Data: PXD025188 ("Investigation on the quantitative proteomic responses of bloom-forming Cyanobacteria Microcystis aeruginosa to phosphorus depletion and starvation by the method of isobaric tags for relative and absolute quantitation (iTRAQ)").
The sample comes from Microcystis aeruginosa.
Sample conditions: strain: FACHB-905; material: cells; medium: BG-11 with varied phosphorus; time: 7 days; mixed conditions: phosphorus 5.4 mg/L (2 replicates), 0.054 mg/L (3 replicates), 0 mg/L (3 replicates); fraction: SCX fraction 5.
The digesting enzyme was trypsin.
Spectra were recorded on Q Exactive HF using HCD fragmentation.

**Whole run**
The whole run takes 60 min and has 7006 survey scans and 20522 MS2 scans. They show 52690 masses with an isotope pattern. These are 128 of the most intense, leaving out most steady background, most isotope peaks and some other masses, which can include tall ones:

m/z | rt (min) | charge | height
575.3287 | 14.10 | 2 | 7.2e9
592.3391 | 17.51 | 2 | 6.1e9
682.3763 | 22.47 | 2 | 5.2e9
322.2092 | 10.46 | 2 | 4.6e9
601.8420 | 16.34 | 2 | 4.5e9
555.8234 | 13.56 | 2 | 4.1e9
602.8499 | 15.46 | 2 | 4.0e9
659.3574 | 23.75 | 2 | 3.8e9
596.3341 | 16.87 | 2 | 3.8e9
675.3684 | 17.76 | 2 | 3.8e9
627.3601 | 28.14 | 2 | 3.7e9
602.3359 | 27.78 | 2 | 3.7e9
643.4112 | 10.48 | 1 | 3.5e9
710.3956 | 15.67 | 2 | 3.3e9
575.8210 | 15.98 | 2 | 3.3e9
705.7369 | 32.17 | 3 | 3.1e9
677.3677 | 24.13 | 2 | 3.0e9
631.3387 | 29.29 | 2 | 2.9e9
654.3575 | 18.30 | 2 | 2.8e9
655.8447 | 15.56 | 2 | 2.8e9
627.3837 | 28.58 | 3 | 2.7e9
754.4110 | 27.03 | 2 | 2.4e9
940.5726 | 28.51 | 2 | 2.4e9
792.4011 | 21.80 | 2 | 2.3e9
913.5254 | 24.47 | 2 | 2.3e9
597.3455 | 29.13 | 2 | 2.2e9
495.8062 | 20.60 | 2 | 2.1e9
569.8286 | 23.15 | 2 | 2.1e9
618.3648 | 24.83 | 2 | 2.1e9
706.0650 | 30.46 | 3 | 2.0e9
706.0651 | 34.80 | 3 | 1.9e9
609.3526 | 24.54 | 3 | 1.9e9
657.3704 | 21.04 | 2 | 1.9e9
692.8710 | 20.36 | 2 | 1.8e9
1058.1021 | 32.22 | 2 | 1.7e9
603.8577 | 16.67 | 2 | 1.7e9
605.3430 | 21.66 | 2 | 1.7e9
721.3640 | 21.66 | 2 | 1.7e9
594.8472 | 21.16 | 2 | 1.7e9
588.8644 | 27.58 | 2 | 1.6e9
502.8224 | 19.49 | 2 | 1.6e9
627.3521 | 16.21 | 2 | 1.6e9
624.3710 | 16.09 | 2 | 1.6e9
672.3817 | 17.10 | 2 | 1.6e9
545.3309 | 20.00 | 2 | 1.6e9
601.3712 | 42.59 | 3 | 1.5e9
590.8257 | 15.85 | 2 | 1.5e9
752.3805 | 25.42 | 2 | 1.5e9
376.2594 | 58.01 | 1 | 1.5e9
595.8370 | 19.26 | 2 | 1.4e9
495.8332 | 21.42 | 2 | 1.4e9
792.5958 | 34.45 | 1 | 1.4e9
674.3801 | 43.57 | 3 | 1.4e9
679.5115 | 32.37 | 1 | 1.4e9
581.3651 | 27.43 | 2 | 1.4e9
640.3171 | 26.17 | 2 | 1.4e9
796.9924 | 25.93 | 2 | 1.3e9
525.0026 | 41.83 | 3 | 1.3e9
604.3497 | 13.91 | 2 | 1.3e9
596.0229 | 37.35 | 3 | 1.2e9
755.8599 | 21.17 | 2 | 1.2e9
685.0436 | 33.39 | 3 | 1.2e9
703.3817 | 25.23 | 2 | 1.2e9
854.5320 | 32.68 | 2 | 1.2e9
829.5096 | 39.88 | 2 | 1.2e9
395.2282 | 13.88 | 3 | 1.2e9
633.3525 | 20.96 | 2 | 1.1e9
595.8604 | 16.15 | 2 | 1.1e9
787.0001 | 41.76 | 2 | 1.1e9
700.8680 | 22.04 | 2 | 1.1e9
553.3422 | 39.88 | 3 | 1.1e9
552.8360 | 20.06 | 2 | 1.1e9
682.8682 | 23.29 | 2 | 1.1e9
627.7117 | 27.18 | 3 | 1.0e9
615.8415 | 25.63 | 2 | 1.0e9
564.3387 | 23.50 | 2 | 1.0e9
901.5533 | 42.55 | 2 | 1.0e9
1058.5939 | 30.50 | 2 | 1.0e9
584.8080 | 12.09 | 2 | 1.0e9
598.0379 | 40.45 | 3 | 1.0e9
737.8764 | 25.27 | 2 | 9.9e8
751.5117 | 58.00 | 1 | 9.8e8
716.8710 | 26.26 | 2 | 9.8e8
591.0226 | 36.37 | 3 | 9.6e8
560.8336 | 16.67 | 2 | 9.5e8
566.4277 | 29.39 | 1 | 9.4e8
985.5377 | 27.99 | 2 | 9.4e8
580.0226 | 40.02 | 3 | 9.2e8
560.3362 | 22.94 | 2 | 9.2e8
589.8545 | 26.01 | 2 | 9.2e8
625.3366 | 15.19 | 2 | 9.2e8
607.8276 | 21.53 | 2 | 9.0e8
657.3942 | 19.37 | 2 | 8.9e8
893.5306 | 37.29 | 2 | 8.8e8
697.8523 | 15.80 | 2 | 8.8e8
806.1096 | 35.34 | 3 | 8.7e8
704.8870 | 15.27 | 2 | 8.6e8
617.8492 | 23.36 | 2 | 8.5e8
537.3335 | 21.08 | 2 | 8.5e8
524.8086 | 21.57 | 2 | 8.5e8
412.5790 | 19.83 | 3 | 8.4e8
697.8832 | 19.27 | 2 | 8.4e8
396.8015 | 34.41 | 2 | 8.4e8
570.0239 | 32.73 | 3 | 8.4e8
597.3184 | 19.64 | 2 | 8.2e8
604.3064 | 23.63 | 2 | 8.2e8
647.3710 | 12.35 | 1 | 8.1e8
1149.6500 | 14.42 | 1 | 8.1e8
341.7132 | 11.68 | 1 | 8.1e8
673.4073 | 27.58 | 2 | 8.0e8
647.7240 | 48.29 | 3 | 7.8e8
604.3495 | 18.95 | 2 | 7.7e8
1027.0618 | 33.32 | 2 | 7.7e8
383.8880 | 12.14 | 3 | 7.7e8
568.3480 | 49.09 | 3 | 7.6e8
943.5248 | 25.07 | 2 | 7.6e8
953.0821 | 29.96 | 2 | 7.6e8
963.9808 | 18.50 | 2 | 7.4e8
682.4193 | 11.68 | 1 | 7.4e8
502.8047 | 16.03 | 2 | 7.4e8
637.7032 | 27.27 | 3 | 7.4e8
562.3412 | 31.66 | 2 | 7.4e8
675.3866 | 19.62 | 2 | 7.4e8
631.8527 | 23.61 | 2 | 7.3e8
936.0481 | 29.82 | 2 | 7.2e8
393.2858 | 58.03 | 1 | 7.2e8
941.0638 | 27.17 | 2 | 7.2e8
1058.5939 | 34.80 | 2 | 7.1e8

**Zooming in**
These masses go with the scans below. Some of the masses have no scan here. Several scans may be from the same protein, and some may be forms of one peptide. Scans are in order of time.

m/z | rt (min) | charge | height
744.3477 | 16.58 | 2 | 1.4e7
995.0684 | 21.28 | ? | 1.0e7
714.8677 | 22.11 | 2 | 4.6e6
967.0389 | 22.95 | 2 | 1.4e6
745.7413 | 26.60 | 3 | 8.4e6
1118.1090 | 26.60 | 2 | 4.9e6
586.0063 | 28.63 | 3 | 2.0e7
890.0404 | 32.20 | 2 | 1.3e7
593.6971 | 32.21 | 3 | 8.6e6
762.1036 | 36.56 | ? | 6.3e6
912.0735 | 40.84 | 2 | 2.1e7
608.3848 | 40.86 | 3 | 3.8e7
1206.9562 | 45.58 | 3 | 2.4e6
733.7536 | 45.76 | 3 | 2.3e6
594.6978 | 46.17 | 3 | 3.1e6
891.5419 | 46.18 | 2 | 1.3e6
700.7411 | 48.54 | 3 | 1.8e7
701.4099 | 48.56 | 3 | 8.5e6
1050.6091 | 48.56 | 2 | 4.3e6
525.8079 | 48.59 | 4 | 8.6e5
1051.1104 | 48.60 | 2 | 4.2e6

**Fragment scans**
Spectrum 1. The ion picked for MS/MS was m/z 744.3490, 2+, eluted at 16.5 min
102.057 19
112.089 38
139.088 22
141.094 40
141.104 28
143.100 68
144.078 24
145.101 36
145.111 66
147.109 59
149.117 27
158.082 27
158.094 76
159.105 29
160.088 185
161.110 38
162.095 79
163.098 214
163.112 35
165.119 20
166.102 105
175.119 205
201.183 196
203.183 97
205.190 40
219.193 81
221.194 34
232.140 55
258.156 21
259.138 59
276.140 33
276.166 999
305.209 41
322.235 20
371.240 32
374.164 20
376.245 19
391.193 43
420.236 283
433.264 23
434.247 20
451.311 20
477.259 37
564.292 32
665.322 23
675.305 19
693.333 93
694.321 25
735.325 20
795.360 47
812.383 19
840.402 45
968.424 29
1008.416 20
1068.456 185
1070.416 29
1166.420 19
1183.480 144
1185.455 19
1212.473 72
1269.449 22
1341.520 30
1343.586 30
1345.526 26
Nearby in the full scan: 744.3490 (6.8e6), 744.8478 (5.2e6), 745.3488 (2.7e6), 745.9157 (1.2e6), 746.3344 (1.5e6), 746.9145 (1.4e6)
Annotated peaks: 175.12 y1 +R; 276.17 y2 +T; 391.19 y3 +D; 795.36 y6 +FQE; 1068.46 y9 +GSE; 420.24 b1 +(itraq8)-D; 477.26 b2 +G; 564.29 b3 +S; 693.33 b4 +E; 840.40 b5 +F; 158.09 y1-NH3; 258.16 y2-H2O; 259.14 y2-NH3; 374.16 y3-NH3
Peptide call: (itraq8)-DGSEFQEDTR
Conf.: 99%
Other possibilities: none found
From: Uncharacterized protein (MAE_21980, B0JG15)

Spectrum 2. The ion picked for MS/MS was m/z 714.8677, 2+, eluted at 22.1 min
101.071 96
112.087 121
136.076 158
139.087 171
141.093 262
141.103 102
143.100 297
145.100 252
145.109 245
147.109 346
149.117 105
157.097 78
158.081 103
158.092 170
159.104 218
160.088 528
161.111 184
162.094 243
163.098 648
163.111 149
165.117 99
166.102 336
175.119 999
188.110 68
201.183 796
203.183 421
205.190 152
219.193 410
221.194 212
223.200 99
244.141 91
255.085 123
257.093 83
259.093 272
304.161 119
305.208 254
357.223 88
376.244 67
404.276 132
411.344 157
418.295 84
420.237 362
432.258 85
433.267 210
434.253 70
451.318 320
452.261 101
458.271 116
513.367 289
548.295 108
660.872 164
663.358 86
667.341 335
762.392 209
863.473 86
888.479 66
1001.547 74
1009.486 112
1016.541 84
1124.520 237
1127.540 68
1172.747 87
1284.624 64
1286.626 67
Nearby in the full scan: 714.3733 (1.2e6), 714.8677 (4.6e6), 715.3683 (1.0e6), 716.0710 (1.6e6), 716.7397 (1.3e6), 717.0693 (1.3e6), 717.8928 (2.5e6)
Annotated peaks: 175.12 y1 +R; 667.34 y5; 1009.49 y8 +QVD; 420.24 b1 +(itraq8)-D; 548.30 b2 +Q; 762.39 b4 +VD; 158.09 y1-NH3; 101.07 imm Q; 112.09 imm R-NH3; 136.08 imm Y
Peptide call: (itraq8)-DQVDYLTDR
Conf.: 45%
Other possibilities: none found
From: Arsenical resistance operon protein ArsH (MAE_02550, B0JM60), if the peptide is right

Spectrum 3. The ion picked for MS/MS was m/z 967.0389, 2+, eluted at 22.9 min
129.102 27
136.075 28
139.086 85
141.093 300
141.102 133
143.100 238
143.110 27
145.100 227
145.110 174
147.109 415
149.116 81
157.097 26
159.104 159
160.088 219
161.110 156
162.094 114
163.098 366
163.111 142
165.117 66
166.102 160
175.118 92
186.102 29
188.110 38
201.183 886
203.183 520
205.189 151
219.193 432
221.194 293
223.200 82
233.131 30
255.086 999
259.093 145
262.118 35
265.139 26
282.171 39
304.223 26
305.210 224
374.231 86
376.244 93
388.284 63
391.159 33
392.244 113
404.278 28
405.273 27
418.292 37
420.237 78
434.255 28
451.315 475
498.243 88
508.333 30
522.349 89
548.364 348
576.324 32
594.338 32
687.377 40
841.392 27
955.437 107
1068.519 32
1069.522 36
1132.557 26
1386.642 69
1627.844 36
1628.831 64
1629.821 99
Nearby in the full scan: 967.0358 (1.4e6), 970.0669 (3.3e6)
Annotated peaks: 451.32 y1 +K(itraq8); 522.35 y2 +A; 392.24 b1 +(itraq8)-S; 594.34 b3 +TT; 841.39 b5 +SC(cam); 955.44 b6 +N; 1068.52 b7 +I; 576.32 b3-H2O; 305.21 whole tag; 1069.52 b7 isotope
Peptide call: (itraq8)-STTSC(cam)NISAALAK(itraq8) selected as M+1
Conf.: 80%
Other possibilities: none found
From: Light-independent protochlorophyllide reductase iron-sulfur ATP-binding protein (chlL, B0JVB1), if the peptide is right

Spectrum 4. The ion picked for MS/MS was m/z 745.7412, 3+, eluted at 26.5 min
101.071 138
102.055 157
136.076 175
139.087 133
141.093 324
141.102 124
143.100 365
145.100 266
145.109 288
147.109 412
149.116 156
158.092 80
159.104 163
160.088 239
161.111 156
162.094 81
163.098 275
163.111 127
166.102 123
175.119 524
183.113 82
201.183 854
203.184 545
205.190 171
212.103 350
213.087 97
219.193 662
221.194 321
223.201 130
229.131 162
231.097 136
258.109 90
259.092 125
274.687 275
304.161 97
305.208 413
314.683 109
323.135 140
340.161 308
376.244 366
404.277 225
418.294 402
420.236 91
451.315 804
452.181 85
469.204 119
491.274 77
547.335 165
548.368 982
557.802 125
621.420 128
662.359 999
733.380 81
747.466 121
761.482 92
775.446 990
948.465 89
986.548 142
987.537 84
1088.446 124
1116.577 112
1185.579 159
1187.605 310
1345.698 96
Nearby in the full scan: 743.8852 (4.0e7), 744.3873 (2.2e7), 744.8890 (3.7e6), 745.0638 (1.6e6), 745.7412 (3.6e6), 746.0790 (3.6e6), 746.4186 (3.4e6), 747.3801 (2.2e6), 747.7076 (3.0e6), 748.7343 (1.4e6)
Annotated peaks: 451.32 y1 +K(itraq8); 548.37 y2 +P; 274.69 y2^2; 761.48 y4 +VN; 418.29 b1 +(itraq8)-L; 547.34 b2 +E; 662.36 b3 +D; 775.45 b4 +L; 986.55 b6 +PN; 340.16 int PNQ; 469.20 int PNQE; 101.07 imm Q; 102.06 imm E; 305.21 whole tag
Peptide call: (itraq8)-LEDLPNQETEVNPK(itraq8) selected as M+1
Conf.: 99%
Other possibilities: none found
From: ABC-transporter ATP-binding protein (mcnF, B0JJX4)

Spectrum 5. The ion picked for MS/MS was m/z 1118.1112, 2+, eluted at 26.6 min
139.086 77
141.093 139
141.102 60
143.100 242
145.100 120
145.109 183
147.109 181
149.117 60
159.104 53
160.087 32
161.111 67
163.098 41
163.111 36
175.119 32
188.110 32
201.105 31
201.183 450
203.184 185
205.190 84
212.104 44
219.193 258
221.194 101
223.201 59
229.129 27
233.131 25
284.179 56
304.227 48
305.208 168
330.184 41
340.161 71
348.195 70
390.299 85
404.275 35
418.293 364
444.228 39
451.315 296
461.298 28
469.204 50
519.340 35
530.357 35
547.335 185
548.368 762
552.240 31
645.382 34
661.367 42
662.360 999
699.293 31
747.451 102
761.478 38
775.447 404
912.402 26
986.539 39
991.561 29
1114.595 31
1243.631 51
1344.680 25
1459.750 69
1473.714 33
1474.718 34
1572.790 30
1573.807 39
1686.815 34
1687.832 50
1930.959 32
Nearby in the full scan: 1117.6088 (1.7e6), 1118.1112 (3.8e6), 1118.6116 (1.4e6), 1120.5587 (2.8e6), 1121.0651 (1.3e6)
Annotated peaks: 451.32 y1 +K(itraq8); 548.37 y2 +P; 761.48 y4 +VN; 991.56 y6 +TE; 1459.75 y10; 418.29 b1 +(itraq8)-L; 547.34 b2 +E; 662.36 b3 +D; 775.45 b4 +L; 986.54 b6 +PN; 1114.60 b7 +Q; 1243.63 b8 +E; 1344.68 b9 +T; 1473.71 b10 +E; 1572.79 b11 +V; 1686.82 b12 +N; 530.36 y2-H2O; 645.38 y3-NH3; 390.30 a1; 519.34 a2; 747.45 a4; 340.16 int PNQ; 699.29 int PNQETE; 305.21 whole tag; 1474.72 b10 isotope; 1687.83 b12 isotope
Peptide call: (itraq8)-LEDLPNQETEVNPK(itraq8) selected as M+1
Conf.: 99%
Other possibilities: none found
From: ABC-transporter ATP-binding protein (mcnF, B0JJX4)

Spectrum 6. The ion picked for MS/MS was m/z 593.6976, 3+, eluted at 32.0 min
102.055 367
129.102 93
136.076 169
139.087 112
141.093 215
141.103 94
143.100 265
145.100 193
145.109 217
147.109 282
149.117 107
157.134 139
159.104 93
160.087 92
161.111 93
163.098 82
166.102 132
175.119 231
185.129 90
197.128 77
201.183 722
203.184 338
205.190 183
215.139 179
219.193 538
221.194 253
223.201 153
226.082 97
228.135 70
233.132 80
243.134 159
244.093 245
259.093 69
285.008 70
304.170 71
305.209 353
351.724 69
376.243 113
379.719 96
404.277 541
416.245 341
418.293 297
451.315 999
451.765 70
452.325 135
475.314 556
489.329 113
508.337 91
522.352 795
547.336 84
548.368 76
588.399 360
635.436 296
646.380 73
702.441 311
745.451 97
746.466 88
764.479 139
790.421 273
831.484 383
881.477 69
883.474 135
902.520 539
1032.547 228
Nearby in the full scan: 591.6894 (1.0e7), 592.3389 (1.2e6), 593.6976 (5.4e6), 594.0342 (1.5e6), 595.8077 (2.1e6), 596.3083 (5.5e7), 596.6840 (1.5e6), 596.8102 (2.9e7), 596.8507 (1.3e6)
Annotated peaks: 451.32 y1 +K(itraq8); 522.35 y2 +A; 635.44 y3 +L; 764.48 y4 +E; 404.28 b1 +(itraq8)-V; 475.31 b2 +A; 588.40 b3 +I; 702.44 b4 +N; 831.48 b5 +E; 902.52 b6 +A; 746.47 y4-H2O; 102.06 imm E; 305.21 whole tag
Peptide call: (itraq8)-VAINEAIELAK(itraq8)
Conf.: 99%
Other possibilities: none found
From: Transcription antitermination protein NusB (nusB, B0JGZ3)

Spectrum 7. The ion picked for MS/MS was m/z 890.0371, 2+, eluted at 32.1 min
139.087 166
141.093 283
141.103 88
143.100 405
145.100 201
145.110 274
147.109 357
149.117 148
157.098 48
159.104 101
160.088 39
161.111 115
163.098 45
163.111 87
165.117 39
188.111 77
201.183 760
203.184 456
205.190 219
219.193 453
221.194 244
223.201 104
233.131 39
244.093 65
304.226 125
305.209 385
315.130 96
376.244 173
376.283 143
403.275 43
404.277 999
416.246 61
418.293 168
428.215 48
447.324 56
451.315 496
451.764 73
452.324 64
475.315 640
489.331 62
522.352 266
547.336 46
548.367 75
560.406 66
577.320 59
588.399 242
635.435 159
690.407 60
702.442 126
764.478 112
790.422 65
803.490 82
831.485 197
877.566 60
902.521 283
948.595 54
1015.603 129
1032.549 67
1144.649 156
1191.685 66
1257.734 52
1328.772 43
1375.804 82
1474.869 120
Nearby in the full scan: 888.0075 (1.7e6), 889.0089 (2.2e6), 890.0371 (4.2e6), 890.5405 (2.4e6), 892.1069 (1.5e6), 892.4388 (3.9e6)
The same neutral mass as scan 6, in a different charge state and at about the same time. Shared peaks include that scan's b3, b4, b5, b6, y1, y2, y3 and y4.
Annotated peaks: 451.32 y1 +K(itraq8); 522.35 y2 +A; 635.44 y3 +L; 764.48 y4 +E; 877.57 y5 +I; 948.60 y6 +A; 1191.69 y8 +NE; 1375.80 y10 +AI; 404.28 b1 +(itraq8)-V; 475.32 b2 +A; 588.40 b3 +I; 702.44 b4 +N; 831.49 b5 +E; 902.52 b6 +A; 1015.60 b7 +I; 1144.65 b8 +E; 1257.73 b9 +L; 1328.77 b10 +A; 376.28 a1; 447.32 a2; 560.41 a3; 803.49 a5; 315.13 int NEA; 428.22 int AINE; 305.21 whole tag
Peptide call: (itraq8)-VAINEAIELAK(itraq8)
Conf.: 90%
Other possibilities: none found
From: Transcription antitermination protein NusB (nusB, B0JGZ3)

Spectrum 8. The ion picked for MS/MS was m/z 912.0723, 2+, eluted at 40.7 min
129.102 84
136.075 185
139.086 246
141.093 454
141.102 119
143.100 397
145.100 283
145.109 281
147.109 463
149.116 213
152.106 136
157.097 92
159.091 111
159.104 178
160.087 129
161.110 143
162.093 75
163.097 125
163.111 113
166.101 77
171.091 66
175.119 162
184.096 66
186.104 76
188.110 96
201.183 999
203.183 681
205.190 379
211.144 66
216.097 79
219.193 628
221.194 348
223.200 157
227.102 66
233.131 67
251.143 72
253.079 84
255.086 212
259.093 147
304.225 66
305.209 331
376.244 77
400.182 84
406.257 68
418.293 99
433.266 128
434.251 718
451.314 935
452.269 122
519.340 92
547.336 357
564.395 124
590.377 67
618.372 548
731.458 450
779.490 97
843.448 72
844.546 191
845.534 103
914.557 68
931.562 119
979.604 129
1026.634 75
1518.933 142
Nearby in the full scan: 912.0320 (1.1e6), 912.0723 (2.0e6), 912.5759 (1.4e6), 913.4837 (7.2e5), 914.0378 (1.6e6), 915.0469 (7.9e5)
Annotated peaks: 451.31 y1 +K(itraq8); 564.40 y2 +I; 779.49 y4 +SQ; 979.60 y6 +SL; 434.25 b1 +(itraq8)-E; 547.34 b2 +L; 618.37 b3 +A; 731.46 b4 +L; 844.55 b5 +L; 931.56 b6 +S; 1026.63 b7-H2O; 406.26 a1; 519.34 a2; 590.38 a3; 305.21 whole tag
Peptide call: (itraq8)-ELALLSLSQIK(itraq8)
Conf.: 99%
Other possibilities: none found
From: Transcription antitermination protein NusB (nusB, B0JGZ3)

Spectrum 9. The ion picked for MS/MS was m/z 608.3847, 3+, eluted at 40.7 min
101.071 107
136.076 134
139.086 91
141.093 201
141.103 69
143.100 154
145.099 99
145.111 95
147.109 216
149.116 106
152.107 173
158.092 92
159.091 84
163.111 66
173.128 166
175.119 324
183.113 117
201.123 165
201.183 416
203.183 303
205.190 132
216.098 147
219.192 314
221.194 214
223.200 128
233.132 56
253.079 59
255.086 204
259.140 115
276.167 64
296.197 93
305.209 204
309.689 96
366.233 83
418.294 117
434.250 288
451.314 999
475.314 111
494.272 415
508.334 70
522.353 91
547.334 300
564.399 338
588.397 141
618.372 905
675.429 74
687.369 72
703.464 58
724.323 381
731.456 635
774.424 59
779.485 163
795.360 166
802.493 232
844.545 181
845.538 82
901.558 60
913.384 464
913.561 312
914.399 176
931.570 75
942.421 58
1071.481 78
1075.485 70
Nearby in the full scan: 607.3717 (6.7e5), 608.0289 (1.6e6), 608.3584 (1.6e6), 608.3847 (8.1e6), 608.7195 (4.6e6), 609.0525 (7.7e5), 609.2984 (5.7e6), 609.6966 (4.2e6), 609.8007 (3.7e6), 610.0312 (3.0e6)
Same neutral mass as scan 8, in a different charge state and at about the same time. Recurring here: scan 8's b2, b3, b4, b5, b6, y1, y2 and y4.
Annotated peaks: 451.31 y1 +K(itraq8); 564.40 y2 +I; 779.49 y4 +SQ; 434.25 b1 +(itraq8)-E; 547.33 b2 +L; 618.37 b3 +A; 731.46 b4 +L; 844.55 b5 +L; 931.57 b6 +S; 675.43 y3-NH3; 913.56 b6-H2O; 703.46 a4; 101.07 imm Q; 305.21 whole tag
Peptide call: (itraq8)-ELALLSLSQIK(itraq8)
Conf.: 99%
Other possibilities: none found
From: Transcription antitermination protein NusB (nusB, B0JGZ3)

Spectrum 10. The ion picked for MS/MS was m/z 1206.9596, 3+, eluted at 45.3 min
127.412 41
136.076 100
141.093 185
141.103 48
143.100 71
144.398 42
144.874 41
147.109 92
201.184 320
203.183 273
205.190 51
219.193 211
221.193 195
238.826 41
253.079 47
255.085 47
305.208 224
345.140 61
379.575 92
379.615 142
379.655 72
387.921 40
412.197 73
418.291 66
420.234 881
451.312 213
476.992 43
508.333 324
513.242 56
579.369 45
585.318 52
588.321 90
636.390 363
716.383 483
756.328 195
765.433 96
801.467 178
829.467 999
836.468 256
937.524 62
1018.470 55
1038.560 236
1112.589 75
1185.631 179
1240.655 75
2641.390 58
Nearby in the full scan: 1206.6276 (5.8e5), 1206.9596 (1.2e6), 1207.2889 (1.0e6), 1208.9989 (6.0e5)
Annotated peaks: 451.31 y1 +K(itraq8); 508.33 y2 +G; 579.37 y3 +A; 636.39 y4 +G; 765.43 y5 +E; 836.47 y6 +A; 1038.56 y8 +TT; 1185.63 y9 +F; 420.23 b1 +(itraq8)-D; 588.32 b3 +PA; 716.38 b4 +Q; 829.47 b5 +L; 1112.59 b7 +PW; 1240.66 b9 +GA; 801.47 a5; 513.24 int PWGAT; 136.08 imm Y; 305.21 whole tag
Peptide call: (itraq8)-DPAQLPWGATGADYVVESTGLFTTAEGAGK(itraq8) selected as M+1
Conf.: 99%
Other possibilities: none found
From: Glyceraldehyde-3-phosphate dehydrogenase (MAE_34890, B0JMM6)

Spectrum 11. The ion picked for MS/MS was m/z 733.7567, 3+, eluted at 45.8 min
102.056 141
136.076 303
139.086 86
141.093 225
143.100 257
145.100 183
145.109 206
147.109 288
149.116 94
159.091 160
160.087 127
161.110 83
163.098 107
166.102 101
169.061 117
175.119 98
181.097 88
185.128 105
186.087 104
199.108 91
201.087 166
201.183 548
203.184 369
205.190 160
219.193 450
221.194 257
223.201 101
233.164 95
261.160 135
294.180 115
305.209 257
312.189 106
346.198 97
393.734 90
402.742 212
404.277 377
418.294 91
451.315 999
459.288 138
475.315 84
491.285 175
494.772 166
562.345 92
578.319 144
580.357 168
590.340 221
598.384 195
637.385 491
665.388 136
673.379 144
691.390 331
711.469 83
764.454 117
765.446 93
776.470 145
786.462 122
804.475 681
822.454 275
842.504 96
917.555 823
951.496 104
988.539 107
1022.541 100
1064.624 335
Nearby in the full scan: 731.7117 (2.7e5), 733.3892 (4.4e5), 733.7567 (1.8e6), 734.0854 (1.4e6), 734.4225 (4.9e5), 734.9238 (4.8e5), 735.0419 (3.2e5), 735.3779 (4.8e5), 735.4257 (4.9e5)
Annotated peaks: 451.32 y1 +K(itraq8); 580.36 y2 +E; 637.39 y3 +G; 765.45 y4 +Q; 822.45 y5 +G; 951.50 y6 +E; 1022.54 y7 +A; 404.28 b1 +(itraq8)-V; 475.32 b2 +A; 590.34 b3 +D; 691.39 b4 +T; 804.48 b5 +L; 917.56 b6 +L; 1064.62 b7 +F; 673.38 b4-H2O; 786.46 b5-H2O; 562.35 a3; 185.13 int LA; 186.09 int GQ; 201.09 int AE; 233.16 int LF-CO; 261.16 int LF; 102.06 imm E; 305.21 whole tag
Peptide call: (itraq8)-VADTLLFLAEGQGEK(itraq8)
Conf.: 90%
Other possibilities: none found
From: cAMP receptor protein (MAE_49390, B0JW18)

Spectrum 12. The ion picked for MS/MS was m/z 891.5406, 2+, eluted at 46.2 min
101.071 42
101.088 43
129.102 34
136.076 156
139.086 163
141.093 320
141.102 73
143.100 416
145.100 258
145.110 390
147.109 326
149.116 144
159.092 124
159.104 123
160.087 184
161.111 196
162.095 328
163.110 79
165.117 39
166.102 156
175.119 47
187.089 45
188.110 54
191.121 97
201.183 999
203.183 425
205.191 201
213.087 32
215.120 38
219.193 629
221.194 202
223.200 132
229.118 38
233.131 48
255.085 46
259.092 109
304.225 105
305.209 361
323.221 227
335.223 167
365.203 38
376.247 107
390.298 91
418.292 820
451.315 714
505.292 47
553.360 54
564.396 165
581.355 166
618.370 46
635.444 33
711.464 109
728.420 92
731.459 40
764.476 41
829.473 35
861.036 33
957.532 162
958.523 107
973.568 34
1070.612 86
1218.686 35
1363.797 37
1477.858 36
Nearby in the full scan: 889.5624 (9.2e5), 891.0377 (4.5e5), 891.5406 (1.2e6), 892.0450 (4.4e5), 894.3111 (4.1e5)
Annotated peaks: 451.32 y1 +K(itraq8); 564.40 y2 +L; 711.46 y3 +F; 1363.80 y8; 418.29 b1 +(itraq8)-L; 581.36 b2 +Y; 728.42 b3 +F; 829.47 b4 +T; 957.53 b5 +Q; 1070.61 b6 +I; 390.30 a1; 553.36 a2; 101.07 imm Q; 136.08 imm Y; 305.21 whole tag
Peptide call: (itraq8)-LYFTQIFLK(itraq8) selected as M+1
Conf.: 99%
Other possibilities: none found
From: Allergen V5/Tpx-1 related protein (MAE_26010, B0JIC5)

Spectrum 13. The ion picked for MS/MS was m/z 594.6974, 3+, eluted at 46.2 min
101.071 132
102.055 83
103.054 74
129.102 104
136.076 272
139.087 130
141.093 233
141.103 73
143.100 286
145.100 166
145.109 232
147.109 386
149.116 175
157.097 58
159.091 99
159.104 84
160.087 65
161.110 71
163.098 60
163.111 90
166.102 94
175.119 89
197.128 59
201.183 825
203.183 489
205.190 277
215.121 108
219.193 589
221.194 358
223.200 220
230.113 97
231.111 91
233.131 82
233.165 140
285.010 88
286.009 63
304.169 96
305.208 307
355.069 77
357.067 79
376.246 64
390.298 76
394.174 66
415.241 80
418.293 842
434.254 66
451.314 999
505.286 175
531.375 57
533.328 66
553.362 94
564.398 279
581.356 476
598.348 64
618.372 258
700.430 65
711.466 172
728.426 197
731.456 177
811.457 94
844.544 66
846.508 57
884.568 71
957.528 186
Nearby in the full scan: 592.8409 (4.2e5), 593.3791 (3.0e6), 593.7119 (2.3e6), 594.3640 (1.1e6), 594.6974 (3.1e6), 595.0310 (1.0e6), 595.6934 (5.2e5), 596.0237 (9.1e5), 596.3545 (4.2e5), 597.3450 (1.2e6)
Annotated peaks: 451.31 y1 +K(itraq8); 564.40 y2 +L; 711.47 y3 +F; 418.29 b1 +(itraq8)-L; 581.36 b2 +Y; 728.43 b3 +F; 957.53 b5 +TQ; 811.46 b4-H2O; 390.30 a1; 553.36 a2; 700.43 a3; 101.07 imm Q; 136.08 imm Y; 305.21 whole tag
Peptide call: (itraq8)-LYFTQIFLK(itraq8) selected as M+1
Conf.: 99%
Other possibilities: none found
From: Allergen V5/Tpx-1 related protein (MAE_26010, B0JIC5)

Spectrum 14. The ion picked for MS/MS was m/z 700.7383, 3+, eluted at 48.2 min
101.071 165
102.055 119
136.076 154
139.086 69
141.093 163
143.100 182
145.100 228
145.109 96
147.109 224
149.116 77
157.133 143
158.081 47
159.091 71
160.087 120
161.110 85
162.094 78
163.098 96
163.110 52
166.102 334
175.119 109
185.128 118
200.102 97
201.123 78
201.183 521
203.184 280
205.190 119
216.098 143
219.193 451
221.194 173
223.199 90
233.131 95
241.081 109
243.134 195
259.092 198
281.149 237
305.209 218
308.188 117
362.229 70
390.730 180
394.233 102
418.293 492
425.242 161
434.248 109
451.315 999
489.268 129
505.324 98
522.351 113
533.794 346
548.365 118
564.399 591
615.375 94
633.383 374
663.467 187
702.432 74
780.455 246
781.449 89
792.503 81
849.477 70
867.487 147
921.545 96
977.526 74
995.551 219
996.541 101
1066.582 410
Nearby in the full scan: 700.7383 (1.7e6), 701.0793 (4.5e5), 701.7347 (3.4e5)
Annotated peaks: 451.32 y1 +K(itraq8); 564.40 y2 +I; 663.47 y3 +V; 792.50 y4 +E; 921.55 y5 +E; 418.29 b1 +(itraq8)-L; 505.32 b2 +S; 633.38 b3 +Q; 780.46 b4 +F; 867.49 b5 +S; 995.55 b6 +Q; 1066.58 b7 +A; 615.38 b3-H2O; 849.48 b5-H2O; 977.53 b6-H2O; 101.07 imm Q; 102.06 imm E; 305.21 whole tag
Peptide call: (itraq8)-LSQFSQALEEVIK(itraq8)
Conf.: 99%
Other possibilities: none found
From: ABC-transporter ATP-binding protein (mcnF, B0JJX4)

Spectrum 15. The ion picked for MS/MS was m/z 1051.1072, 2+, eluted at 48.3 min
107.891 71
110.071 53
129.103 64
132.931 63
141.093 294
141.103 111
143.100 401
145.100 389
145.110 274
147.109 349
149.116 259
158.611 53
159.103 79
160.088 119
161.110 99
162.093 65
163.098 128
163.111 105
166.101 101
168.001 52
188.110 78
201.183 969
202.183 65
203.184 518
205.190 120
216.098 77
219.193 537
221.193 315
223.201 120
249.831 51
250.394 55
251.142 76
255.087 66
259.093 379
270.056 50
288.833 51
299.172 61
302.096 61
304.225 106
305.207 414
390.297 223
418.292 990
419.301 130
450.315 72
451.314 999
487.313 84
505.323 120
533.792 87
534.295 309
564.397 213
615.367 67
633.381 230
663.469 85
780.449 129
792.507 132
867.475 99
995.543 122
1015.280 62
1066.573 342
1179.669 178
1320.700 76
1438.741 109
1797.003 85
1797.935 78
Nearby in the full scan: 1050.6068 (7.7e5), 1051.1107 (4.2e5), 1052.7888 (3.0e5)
Annotated peaks: 451.31 y1 +K(itraq8); 564.40 y2 +I; 663.47 y3 +V; 792.51 y4 +E; 418.29 b1 +(itraq8)-L; 505.32 b2 +S; 633.38 b3 +Q; 780.45 b4 +F; 867.48 b5 +S; 995.54 b6 +Q; 1066.57 b7 +A; 487.31 b2-H2O; 615.37 b3-H2O; 390.30 a1
Peptide call: (itraq8)-LSQFSQALEEVIK(itraq8) selected as M+1
Conf.: 99%
Other possibilities: none found
From: ABC-transporter ATP-binding protein (mcnF, B0JJX4)

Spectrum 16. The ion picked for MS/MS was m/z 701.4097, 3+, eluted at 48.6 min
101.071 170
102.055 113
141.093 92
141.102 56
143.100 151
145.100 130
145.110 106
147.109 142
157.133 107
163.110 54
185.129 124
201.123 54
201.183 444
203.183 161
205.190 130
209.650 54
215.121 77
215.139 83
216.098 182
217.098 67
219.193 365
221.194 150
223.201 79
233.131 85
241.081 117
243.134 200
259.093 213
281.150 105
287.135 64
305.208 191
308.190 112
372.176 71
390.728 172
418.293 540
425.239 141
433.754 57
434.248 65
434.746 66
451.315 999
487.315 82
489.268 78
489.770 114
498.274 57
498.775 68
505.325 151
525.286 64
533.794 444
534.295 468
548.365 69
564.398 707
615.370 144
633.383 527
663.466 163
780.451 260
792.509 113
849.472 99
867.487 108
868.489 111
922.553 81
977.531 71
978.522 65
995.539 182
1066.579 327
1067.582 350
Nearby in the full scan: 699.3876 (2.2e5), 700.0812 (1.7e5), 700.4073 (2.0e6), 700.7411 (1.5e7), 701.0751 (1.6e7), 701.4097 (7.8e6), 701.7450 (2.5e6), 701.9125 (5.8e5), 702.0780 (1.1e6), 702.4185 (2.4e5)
Annotated peaks: 451.32 y1 +K(itraq8); 564.40 y2 +I; 663.47 y3 +V; 792.51 y4 +E; 418.29 b1 +(itraq8)-L; 505.33 b2 +S; 633.38 b3 +Q; 780.45 b4 +F; 867.49 b5 +S; 995.54 b6 +Q; 1066.58 b7 +A; 487.32 b2-H2O; 615.37 b3-H2O; 849.47 b5-H2O; 977.53 b6-H2O; 978.52 b6-NH3; 157.13 int AL-CO; 185.13 int AL; 215.14 int LE-CO; 216.10 int SQ; 241.08 int EE-H2O; 243.13 int LE; 259.09 int EE; 287.14 int SQA; 372.18 int LEE; 101.07 imm Q; 102.06 imm E; 305.21 whole tag; 868.49 b5 isotope; 1067.58 b7 isotope
Peptide call: (itraq8)-LSQFSQALEEVIK(itraq8) selected as M+2
Conf.: 99%
Other possibilities: none found
From: ABC-transporter ATP-binding protein (mcnF, B0JJX4)

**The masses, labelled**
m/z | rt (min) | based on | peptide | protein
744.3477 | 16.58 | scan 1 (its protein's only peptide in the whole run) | (itraq8)-DGSEFQEDTR | Uncharacterized protein (B0JG15) (rests on one peptide)
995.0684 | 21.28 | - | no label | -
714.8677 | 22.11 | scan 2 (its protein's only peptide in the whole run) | (itraq8)-DQVDYLTDR (only a guess) | Arsenical resistance operon protein ArsH (B0JM60), if the peptide is right (rests on one peptide)
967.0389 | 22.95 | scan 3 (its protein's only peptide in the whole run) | (itraq8)-STTSC(cam)NISAALAK(itraq8) selected as M+1 (uncertain) | chlL, if the peptide is right (rests on one peptide)
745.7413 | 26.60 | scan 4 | (itraq8)-LEDLPNQETEVNPK(itraq8) selected as M+1 | mcnF
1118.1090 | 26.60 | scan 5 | (itraq8)-LEDLPNQETEVNPK(itraq8) selected as M+1 | mcnF
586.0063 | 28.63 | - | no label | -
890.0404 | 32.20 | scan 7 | (itraq8)-VAINEAIELAK(itraq8) | nusB
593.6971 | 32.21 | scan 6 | (itraq8)-VAINEAIELAK(itraq8) | nusB
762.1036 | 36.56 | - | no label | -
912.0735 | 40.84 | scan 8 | (itraq8)-ELALLSLSQIK(itraq8) | nusB
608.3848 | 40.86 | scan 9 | (itraq8)-ELALLSLSQIK(itraq8) | nusB
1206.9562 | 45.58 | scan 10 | (itraq8)-DPAQLPWGATGADYVVESTGLFTTAEGAGK(itraq8) selected as M+1 | Glyceraldehyde-3-phosphate dehydrogenase (B0JMM6)
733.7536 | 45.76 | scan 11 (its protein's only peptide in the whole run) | (itraq8)-VADTLLFLAEGQGEK(itraq8) | cAMP receptor protein (B0JW18) (rests on one peptide)
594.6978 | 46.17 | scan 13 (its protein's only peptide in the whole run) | (itraq8)-LYFTQIFLK(itraq8) selected as M+1 | Allergen V5/Tpx-1 related protein (B0JIC5) (rests on one peptide)
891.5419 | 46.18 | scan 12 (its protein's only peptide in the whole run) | (itraq8)-LYFTQIFLK(itraq8) selected as M+1 | Allergen V5/Tpx-1 related protein (B0JIC5) (rests on one peptide)
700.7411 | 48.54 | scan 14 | (itraq8)-LSQFSQALEEVIK(itraq8) | mcnF
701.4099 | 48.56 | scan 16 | (itraq8)-LSQFSQALEEVIK(itraq8) selected as M+2 | mcnF
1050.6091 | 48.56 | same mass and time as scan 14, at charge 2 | (itraq8)-LSQFSQALEEVIK(itraq8) | mcnF
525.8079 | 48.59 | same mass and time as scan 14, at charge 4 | (itraq8)-LSQFSQALEEVIK(itraq8) | mcnF
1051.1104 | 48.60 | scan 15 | (itraq8)-LSQFSQALEEVIK(itraq8) selected as M+1 | mcnF

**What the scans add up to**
- Scans 4, 5, 14, 15 and 16: 2 peptides of ABC-transporter ATP-binding protein (mcnF, B0JJX4). These scans cover residues 347-359 and 604-617 of its 689 residues.
- Scans 6, 7, 8 and 9: 2 peptides of Transcription antitermination protein NusB (nusB, B0JGZ3). These scans cover residues 13-23 and 174-184 of its 217 residues.